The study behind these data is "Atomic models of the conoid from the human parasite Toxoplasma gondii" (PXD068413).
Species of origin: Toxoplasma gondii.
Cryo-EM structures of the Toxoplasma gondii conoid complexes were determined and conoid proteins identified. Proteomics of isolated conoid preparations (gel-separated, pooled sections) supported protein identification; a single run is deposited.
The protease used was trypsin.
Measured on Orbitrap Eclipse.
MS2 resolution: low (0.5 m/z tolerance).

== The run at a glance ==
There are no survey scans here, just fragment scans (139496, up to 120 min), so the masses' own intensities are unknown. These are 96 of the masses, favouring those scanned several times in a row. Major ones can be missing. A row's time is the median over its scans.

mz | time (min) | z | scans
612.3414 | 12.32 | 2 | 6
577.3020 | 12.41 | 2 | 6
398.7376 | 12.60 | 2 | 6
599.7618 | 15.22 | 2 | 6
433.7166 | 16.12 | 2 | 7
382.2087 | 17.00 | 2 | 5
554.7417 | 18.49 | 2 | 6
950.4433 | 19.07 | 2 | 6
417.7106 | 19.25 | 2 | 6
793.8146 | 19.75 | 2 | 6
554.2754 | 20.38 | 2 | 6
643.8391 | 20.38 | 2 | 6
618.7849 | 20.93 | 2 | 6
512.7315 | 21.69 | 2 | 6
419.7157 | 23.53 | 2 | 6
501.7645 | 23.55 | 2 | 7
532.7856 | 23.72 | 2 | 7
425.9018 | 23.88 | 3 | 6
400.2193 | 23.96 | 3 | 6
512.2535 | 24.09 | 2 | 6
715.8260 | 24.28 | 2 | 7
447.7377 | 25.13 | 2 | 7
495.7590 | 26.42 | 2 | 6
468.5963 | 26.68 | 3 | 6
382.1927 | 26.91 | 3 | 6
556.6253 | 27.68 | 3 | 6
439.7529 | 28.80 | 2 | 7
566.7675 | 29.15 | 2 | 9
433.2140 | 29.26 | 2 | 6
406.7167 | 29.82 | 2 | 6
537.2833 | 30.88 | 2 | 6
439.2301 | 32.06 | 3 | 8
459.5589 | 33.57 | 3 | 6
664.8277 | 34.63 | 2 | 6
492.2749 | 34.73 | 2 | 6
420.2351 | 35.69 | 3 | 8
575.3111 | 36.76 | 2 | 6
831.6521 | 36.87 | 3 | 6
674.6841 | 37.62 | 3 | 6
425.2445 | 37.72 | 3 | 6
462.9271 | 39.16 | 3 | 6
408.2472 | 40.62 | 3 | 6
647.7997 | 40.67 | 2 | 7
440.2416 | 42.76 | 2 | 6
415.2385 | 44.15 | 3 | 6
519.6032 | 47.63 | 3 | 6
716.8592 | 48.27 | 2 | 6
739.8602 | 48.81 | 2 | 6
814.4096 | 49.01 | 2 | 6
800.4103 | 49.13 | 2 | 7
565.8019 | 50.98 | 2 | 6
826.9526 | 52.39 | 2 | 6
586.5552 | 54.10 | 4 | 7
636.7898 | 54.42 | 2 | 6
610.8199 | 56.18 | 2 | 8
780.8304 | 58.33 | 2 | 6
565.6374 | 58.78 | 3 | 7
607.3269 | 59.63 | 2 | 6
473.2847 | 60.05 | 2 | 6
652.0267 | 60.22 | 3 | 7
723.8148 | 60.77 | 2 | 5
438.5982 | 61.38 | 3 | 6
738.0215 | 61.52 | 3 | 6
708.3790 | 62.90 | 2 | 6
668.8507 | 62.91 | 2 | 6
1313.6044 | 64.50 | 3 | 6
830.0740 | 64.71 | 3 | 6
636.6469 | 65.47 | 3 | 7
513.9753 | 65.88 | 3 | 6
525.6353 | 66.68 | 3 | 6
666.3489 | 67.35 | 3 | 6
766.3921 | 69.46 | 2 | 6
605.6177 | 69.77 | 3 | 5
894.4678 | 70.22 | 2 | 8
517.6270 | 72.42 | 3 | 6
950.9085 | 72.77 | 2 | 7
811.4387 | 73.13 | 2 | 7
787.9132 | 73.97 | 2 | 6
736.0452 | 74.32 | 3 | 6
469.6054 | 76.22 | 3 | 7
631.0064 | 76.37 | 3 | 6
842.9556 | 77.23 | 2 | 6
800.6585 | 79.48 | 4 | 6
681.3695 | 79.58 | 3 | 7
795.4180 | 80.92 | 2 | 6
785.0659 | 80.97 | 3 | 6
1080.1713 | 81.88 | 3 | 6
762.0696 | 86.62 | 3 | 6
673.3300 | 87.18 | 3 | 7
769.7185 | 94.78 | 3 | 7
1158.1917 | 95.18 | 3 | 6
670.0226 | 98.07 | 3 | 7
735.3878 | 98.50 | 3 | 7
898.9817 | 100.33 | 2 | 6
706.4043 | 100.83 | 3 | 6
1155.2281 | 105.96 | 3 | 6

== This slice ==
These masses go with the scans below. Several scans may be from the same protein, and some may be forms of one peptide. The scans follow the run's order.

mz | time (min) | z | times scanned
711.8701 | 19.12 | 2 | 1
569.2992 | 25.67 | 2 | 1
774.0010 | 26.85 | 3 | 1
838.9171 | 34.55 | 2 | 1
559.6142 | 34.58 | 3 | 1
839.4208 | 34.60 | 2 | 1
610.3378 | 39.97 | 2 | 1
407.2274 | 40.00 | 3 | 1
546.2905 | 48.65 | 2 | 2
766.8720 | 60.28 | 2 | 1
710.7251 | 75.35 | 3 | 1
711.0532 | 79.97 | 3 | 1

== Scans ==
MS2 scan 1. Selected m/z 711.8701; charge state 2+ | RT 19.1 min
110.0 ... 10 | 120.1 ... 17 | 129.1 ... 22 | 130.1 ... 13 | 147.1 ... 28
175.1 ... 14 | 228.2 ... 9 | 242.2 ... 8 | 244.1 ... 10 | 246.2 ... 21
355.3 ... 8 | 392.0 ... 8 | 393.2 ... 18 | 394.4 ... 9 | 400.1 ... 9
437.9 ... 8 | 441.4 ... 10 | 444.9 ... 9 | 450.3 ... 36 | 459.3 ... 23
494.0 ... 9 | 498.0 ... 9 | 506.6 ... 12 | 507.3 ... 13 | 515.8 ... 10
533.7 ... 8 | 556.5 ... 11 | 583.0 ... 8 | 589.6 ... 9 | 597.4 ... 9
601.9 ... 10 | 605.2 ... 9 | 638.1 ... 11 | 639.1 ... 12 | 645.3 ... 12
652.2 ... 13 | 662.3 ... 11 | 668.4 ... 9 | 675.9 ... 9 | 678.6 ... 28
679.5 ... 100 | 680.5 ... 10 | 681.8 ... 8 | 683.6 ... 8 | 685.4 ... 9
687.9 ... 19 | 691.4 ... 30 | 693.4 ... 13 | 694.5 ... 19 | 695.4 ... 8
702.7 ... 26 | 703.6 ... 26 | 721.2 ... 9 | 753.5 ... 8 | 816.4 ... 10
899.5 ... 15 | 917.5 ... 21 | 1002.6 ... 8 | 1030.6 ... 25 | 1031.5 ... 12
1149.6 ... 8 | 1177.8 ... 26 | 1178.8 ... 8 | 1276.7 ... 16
Explained peaks:
147.1	y1
246.2	y2
393.2	y3
400.1	b3
816.4	b7
917.5	b8
1030.6	b9
1177.8	b10
1276.7	b11
129.1	y1-H2O
228.2	y2-H2O
685.4	b6-NH3
899.5	b8-H2O
450.3	b8-H2O++
1002.6	a9
1149.6	a10
459.3	a4 or b8++
120.1	imm F
1031.5	b9 isotope
1178.8	b10 isotope
Proposed peptide: ERNSSQNTLFVK (very likely, 95%)

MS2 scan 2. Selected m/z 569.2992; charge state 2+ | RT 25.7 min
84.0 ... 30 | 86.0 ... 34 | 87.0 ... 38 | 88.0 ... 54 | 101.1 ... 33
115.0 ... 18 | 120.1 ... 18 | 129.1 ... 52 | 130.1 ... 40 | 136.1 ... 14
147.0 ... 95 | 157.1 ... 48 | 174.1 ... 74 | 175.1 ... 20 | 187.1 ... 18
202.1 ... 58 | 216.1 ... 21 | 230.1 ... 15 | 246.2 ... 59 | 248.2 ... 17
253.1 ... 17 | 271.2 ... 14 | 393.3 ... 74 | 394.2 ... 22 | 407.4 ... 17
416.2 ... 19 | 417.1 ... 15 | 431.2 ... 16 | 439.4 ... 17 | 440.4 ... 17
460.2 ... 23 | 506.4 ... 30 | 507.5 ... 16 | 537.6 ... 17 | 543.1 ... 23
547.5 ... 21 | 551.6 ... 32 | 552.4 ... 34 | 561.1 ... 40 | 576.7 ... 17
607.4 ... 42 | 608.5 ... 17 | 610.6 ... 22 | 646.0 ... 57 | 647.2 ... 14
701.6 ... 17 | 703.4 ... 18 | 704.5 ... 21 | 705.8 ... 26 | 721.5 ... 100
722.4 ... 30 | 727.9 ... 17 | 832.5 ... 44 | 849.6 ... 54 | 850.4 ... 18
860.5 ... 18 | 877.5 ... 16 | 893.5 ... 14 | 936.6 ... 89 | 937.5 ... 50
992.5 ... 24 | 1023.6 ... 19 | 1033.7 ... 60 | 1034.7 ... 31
Compared with scan 1, this peptide measures about 285.14 Da lighter. The peaks in common include scan 1's y1, y2 and y3.
Explained peaks:
147.0	y1
246.2	y2
393.3	y3
506.4	y4
607.4	y5
721.5	y6
849.6	y7
936.6	y8
1023.6	y9
202.1	b2
129.1	y1-H2O
703.4	y6-H2O
271.2	b3-H2O
87.0	a1
174.1	a2
86.0	imm L/I
120.1	imm F
394.2	y3 isotope
608.5	y5 isotope
722.4	y6 isotope
850.4	y7 isotope
937.5	y8 isotope
Proposed peptide: NSSQNTLFVK (near certain, 99%)

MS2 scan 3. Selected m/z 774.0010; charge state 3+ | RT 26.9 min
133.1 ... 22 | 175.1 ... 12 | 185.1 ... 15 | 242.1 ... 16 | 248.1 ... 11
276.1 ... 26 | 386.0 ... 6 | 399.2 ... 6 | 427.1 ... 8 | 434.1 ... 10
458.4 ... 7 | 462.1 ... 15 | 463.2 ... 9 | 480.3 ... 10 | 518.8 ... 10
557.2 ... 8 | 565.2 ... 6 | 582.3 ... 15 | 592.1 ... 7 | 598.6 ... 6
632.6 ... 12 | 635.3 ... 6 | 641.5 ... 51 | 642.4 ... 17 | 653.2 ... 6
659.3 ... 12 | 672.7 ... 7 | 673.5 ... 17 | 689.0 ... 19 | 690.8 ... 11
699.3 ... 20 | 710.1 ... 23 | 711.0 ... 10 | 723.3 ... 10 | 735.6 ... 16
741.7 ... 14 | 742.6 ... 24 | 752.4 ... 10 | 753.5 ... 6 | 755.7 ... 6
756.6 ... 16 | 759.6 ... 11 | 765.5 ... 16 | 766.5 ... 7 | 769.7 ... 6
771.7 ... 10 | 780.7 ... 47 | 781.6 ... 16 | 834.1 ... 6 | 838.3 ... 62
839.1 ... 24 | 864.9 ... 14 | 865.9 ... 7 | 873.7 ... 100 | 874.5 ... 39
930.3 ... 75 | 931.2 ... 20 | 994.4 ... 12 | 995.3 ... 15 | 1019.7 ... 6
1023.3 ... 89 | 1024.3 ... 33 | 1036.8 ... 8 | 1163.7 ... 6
Explained peaks:
175.1	y1
480.3	y4
723.3	y6
1036.8	y9
518.8	y9++
399.2	y11+++
641.5	y12++
699.3	y13++
780.7	y14++
838.3	y15++
873.7	y16++
930.3	y17++
994.4	y18++
1023.3	y19++
276.1	b2
462.1	b4
557.2	b5-H2O
248.1	a2
434.1	a4
Proposed peptide: DC[+57.0215]GELADYDSASPSESRHPAR (near certain, 99%)

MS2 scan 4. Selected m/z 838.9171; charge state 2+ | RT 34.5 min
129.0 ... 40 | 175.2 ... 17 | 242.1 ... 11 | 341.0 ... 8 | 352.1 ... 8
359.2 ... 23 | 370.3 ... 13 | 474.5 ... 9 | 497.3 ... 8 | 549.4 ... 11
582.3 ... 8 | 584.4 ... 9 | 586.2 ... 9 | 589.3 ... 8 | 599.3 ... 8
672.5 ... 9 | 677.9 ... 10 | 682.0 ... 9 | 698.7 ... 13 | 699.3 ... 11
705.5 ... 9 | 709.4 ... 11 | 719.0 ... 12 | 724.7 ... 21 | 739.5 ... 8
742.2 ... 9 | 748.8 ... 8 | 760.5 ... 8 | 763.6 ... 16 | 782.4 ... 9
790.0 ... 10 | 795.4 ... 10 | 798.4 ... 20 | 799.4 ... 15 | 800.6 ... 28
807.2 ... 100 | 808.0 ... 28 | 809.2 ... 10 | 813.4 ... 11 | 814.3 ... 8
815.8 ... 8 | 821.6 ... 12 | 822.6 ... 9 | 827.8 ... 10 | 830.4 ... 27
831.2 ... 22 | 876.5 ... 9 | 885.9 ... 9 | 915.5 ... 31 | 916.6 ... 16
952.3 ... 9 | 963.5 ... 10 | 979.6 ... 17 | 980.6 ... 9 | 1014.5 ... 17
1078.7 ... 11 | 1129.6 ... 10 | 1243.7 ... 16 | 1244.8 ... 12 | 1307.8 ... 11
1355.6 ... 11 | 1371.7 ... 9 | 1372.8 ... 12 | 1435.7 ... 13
Explained peaks:
175.2	y1
359.2	y3
474.5	y4
763.6	y7
979.6	y9
1078.7	y10
1307.8	y12
1435.7	y13
242.1	b2
370.3	b3
813.4	b7
352.1	b3-H2O
582.3	b5-NH3
795.4	b7-H2O
1371.7	b13-H2O
980.6	y9 isotope
Proposed peptide: KIQNDVDTM[+15.9949]AADALR (near certain, 99%)

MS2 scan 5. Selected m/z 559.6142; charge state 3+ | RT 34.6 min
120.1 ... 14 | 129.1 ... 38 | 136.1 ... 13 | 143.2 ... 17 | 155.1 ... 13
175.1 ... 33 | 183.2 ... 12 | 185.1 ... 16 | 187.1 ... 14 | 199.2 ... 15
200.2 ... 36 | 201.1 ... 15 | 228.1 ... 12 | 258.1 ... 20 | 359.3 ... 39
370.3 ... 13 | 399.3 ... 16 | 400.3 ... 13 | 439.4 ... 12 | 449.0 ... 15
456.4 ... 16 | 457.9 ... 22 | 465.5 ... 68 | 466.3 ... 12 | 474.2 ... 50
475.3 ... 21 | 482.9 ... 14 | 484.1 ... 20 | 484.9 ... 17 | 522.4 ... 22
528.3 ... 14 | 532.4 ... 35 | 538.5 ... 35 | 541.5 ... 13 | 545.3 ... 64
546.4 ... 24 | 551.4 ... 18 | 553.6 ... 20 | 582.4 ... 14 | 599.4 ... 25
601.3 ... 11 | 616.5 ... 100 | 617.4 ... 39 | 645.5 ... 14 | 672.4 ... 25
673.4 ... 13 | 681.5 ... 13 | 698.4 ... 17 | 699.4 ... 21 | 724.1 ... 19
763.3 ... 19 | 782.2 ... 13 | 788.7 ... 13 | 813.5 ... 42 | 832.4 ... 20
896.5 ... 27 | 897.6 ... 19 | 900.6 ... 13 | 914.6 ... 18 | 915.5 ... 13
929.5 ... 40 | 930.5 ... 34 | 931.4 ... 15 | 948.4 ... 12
The same neutral mass as scan 4, in a different charge state and at about the same time. Recurring here: scan 4's b3, b7, y1, y3, y4 and y7.
Explained peaks:
175.1	y1
359.3	y3
474.2	y4
545.3	y5
616.5	y6
763.3	y7
370.3	b3
599.4	b5
698.4	b6
813.5	b7
914.6	b8
457.9	b8++
528.3	y5-NH3
582.4	b5-NH3
681.5	b6-NH3
522.4	b9-H2O++
475.3	y4 isotope
546.4	y5 isotope
617.4	y6 isotope
915.5	b8 isotope
Proposed peptide: KIQNDVDTM[+15.9949]AADALR (near certain, 99%)

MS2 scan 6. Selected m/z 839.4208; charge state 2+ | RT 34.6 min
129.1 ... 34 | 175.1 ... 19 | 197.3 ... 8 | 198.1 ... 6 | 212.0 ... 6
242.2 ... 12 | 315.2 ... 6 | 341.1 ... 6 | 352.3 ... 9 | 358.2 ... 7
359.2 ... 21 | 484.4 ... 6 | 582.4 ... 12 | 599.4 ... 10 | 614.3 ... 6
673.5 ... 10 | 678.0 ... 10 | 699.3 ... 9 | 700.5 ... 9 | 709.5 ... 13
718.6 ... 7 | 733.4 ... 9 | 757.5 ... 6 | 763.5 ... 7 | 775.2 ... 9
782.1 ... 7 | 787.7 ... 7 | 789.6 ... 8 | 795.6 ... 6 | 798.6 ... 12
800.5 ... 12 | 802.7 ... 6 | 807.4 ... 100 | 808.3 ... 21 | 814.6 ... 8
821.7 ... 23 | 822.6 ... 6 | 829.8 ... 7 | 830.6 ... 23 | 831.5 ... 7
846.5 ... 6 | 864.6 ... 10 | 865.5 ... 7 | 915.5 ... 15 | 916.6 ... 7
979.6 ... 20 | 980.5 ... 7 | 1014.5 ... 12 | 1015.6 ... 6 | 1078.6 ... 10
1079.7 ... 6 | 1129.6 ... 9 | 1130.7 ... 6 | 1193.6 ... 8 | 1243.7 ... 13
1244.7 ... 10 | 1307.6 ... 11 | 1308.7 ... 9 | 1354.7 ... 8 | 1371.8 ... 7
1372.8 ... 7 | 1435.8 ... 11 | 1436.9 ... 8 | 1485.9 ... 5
Explained peaks:
175.1	y1
359.2	y3
763.5	y7
864.6	y8
979.6	y9
1078.6	y10
1193.6	y11
1307.6	y12
1435.8	y13
718.6	y13++
775.2	y14++
242.2	b2
484.4	b4
599.4	b5
341.1	y3-H2O
846.5	y8-H2O
709.5	y13-H2O++
352.3	b3-H2O
582.4	b5-NH3
795.6	b7-H2O
1371.8	b13-H2O
1485.9	b14-NH3
980.5	y9 isotope
1079.7	y10 isotope
1308.7	y12 isotope
1436.9	y13 isotope
Proposed peptide: KIQNDVDTM[+15.9949]AADALR at M+1 (near certain, 99%)

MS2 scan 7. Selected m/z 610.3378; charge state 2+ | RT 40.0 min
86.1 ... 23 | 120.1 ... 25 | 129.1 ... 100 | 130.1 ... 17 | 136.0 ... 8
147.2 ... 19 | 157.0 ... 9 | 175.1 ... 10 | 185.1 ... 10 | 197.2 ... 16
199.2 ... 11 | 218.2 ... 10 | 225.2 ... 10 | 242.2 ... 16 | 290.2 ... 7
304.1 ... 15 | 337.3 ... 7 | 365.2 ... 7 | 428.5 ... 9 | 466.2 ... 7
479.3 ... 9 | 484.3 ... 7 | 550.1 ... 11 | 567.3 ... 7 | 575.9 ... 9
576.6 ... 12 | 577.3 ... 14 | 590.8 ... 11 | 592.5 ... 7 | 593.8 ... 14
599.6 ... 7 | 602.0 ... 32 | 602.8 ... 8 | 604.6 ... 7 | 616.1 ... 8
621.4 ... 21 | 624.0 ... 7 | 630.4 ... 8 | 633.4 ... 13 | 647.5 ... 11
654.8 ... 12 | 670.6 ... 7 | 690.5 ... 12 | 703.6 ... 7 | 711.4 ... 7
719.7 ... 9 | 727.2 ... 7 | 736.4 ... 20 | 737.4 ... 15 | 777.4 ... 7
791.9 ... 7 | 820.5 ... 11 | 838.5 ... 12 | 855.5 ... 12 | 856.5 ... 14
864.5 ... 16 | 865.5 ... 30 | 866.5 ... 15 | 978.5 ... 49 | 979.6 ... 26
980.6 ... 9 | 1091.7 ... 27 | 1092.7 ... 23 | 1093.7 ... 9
Explained peaks:
147.2	y1
218.2	y2
365.2	y3
479.3	y4
621.4	y6
736.4	y7
865.5	y8
978.5	y9
1091.7	y10
242.2	b2
484.3	b4
599.6	b5
670.6	b6
855.5	b8
129.1	y1-H2O
225.2	b2-NH3
337.3	b3-H2O
838.5	b8-NH3
86.1	imm L/I
120.1	imm F
866.5	y8 isotope
979.6	y9 isotope
1092.7	y10 isotope
Proposed peptide: KLLEDAANFAK (near certain, 99%)

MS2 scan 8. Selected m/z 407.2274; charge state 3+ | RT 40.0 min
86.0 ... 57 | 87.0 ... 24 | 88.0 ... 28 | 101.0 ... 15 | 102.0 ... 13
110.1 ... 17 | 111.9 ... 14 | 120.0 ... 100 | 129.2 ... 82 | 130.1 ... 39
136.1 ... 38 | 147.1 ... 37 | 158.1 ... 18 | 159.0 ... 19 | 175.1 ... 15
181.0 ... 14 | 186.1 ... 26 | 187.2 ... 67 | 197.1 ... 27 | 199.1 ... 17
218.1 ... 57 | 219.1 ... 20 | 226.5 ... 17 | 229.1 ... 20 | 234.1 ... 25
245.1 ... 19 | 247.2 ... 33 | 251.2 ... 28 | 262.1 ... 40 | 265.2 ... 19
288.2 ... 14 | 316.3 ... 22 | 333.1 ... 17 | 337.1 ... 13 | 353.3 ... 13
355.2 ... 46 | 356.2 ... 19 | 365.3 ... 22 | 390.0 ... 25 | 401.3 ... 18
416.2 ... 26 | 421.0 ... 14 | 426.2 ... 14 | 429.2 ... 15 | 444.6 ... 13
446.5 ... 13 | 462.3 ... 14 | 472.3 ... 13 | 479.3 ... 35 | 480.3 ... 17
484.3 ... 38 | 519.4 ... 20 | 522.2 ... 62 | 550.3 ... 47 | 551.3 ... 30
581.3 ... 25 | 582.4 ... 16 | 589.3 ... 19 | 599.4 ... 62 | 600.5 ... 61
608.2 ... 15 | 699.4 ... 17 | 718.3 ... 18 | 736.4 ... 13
The same neutral mass as scan 7, in a different charge state and at about the same time. The peaks in common include that scan's b4, b5, y1, y2, y3, y4 and y7.
Explained peaks:
147.1	y1
218.1	y2
365.3	y3
479.3	y4
550.3	y5
736.4	y7
355.2	b3
484.3	b4
599.4	b5
101.0	a1
401.3	precursor-H2O+++
86.0	imm L/I
120.0	imm F
Proposed peptide: KLLEDAANFAK (near certain, 99%)

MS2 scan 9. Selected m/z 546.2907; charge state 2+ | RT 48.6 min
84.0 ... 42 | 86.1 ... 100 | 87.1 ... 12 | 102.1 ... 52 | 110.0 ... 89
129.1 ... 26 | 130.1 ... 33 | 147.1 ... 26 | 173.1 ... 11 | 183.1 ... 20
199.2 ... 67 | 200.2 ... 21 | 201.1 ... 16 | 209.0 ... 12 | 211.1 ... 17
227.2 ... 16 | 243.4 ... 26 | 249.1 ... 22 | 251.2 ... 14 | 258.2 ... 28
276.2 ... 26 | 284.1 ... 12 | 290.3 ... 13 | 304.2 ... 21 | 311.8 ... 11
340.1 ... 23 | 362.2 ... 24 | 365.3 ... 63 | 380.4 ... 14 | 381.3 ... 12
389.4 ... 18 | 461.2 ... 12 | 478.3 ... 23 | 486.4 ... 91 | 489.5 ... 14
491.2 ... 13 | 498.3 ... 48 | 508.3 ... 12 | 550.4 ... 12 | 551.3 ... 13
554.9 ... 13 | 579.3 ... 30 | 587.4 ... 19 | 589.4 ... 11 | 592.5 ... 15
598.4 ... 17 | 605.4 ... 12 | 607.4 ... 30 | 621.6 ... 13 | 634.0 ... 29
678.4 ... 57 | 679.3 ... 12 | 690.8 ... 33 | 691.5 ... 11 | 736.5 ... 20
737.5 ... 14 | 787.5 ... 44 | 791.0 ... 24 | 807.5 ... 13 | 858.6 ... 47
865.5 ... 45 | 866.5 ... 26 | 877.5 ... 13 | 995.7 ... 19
Relative to scan 8, the neutral mass is about 128.09 Da lighter. The peaks in common include that scan's y1, y3, y5 and y7. Shifted by that mass: scan 8's b3 to 227.2 (b2 here).
Explained peaks:
147.1	y1
365.3	y3
550.4	y5
621.6	y6
736.5	y7
865.5	y8
227.2	b2
461.2	y4-H2O
199.2	a2
866.5	y8 isotope
Proposed peptide: LLEDAANFAK (near certain, 98%)

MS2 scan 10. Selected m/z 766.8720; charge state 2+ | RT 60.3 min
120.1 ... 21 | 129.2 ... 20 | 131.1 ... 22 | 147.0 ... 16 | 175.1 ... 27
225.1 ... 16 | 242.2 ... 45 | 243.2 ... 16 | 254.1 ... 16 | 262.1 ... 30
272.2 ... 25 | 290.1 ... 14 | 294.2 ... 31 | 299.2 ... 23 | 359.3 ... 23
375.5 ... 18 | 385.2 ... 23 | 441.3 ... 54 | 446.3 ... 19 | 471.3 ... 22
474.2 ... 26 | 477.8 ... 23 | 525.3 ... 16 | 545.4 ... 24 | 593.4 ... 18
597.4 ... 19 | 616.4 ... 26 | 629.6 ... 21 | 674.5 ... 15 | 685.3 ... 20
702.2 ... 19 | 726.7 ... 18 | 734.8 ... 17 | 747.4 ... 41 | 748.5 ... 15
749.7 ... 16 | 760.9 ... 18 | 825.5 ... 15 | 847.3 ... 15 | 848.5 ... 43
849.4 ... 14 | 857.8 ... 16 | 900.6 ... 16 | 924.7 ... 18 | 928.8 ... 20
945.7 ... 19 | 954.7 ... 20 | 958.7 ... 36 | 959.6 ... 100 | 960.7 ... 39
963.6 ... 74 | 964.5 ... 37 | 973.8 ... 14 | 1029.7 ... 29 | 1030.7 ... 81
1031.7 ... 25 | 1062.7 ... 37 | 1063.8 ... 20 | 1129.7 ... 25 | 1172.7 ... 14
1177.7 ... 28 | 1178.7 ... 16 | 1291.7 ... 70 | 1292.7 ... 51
Compared with scan 4, this peptide measures about 144.09 Da lighter. Recurring here: scan 4's y1, y3 and y4. Shifted by that mass: scan 4's y13 to 1291.7 (y12 here).
Explained peaks:
175.1	y1
359.3	y3
474.2	y4
545.4	y5
616.4	y6
747.4	y7
848.5	y8
963.6	y9
1062.7	y10
1177.7	y11
1291.7	y12
242.2	b2
471.3	b4
685.3	b6
225.1	b2-NH3
748.5	y7 isotope
849.4	y8 isotope
964.5	y9 isotope
1063.8	y10 isotope
1178.7	y11 isotope
1292.7	y12 isotope
Proposed peptide: IQNDVDTMAADALR (near certain, 99%)

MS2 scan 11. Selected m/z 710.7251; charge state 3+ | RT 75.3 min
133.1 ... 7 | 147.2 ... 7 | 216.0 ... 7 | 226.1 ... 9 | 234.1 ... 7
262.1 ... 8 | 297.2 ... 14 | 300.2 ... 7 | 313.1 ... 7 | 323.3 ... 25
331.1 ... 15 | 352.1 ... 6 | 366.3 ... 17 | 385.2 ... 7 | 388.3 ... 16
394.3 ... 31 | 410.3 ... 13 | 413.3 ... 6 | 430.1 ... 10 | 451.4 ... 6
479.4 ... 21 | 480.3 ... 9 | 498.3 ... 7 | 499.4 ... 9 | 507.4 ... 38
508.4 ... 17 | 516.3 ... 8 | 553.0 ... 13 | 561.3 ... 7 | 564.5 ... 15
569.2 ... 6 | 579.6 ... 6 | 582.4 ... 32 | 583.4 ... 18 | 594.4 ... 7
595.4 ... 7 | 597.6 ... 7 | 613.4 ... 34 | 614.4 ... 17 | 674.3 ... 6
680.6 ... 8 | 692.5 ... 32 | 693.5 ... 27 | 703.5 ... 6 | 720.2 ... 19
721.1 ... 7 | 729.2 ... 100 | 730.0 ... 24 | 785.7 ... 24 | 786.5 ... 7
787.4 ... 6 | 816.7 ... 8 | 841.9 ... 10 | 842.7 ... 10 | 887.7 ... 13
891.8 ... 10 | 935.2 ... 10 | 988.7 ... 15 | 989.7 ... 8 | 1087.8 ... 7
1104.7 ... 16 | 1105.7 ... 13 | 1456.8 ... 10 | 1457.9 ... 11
Explained peaks:
147.2	y1
703.5	y6
816.7	y7
887.7	y8
988.7	y9
1087.8	y10
680.6	y13++
1456.8	y14
729.2	y14++
785.7	y15++
841.9	y16++
891.8	y17++
935.2	y18++
262.1	b2
561.3	b5
674.3	b6
331.1	b3-H2O
430.1	b4-H2O
613.4	b12-H2O++
133.1	a1
234.1	a2
989.7	y9 isotope
1457.9	y14 isotope
Proposed peptide: C[+57.0215]TSVLLPNGTVTALTEGIRK (near certain, 99%)

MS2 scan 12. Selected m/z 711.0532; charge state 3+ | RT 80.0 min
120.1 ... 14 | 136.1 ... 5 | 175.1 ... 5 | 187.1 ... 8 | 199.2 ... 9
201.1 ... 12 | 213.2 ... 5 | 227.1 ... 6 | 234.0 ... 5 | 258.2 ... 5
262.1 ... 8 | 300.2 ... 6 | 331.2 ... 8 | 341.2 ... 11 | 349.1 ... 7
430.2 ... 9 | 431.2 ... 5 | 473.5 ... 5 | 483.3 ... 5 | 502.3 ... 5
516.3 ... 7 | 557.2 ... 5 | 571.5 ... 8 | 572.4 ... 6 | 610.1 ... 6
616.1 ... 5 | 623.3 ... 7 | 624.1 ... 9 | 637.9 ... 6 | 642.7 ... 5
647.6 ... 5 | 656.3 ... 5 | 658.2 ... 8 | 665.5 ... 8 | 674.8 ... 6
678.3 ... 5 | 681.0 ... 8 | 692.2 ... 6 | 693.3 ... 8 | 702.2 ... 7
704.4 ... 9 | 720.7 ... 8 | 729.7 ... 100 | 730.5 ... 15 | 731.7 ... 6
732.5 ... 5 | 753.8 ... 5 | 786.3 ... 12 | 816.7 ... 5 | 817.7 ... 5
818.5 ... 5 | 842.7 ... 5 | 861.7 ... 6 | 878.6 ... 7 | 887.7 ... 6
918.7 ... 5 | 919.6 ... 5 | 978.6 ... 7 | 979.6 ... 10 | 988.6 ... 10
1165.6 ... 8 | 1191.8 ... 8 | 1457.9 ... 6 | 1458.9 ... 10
Compared with scan 11, the neutral mass is about 0.98 Da heavier. Recurring here: scan 11's b2, y8, y9, y13++ and y14++.
Explained peaks:
473.5	y4
887.7	y8
988.6	y9
681.0	y13++
1457.9	y14
729.7	y14++
786.3	y15++
842.7	y16++
262.1	b2
349.1	b3
658.2	b13++
331.2	b3-H2O
430.2	b4-H2O
656.3	b6-H2O
Proposed peptide: C[+57.0215]TSVLLPN[+0.9840]GTVTALTEGIRK (very likely, 95%)

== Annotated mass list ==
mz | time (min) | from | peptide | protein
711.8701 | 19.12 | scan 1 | ERNSSQNTLFVK | P-type Ca(2+) transporter (Q5IH90)
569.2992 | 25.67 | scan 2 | NSSQNTLFVK | P-type Ca(2+) transporter (Q5IH90)
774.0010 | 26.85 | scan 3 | DC[+57.0215]GELADYDSASPSESRHPAR | P-type Ca(2+) transporter (Q5IH90)
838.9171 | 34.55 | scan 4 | KIQNDVDTM[+15.9949]AADALR | P-type Ca(2+) transporter (Q5IH90)
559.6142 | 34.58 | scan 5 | KIQNDVDTM[+15.9949]AADALR | P-type Ca(2+) transporter (Q5IH90)
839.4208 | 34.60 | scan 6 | KIQNDVDTM[+15.9949]AADALR at M+1 | P-type Ca(2+) transporter (Q5IH90)
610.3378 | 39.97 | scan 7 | KLLEDAANFAK | P-type Ca(2+) transporter (Q5IH90)
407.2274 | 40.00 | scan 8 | KLLEDAANFAK | P-type Ca(2+) transporter (Q5IH90)
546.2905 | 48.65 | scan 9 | LLEDAANFAK | P-type Ca(2+) transporter (Q5IH90)
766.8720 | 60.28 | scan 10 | IQNDVDTMAADALR | P-type Ca(2+) transporter (Q5IH90)
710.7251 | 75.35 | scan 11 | C[+57.0215]TSVLLPNGTVTALTEGIRK | P-type Ca(2+) transporter (Q5IH90)
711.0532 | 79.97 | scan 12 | C[+57.0215]TSVLLPN[+0.9840]GTVTALTEGIRK | P-type Ca(2+) transporter (Q5IH90)

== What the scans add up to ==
- Scans 1, 2, 3, 4, 5, 6, 7, 8, 9, 10, 11 and 12: 8 peptides of P-type Ca(2+) transporter (Q5IH90). These scans cover residues 556-567, 577-611 and 620-651 of its 1093 residues.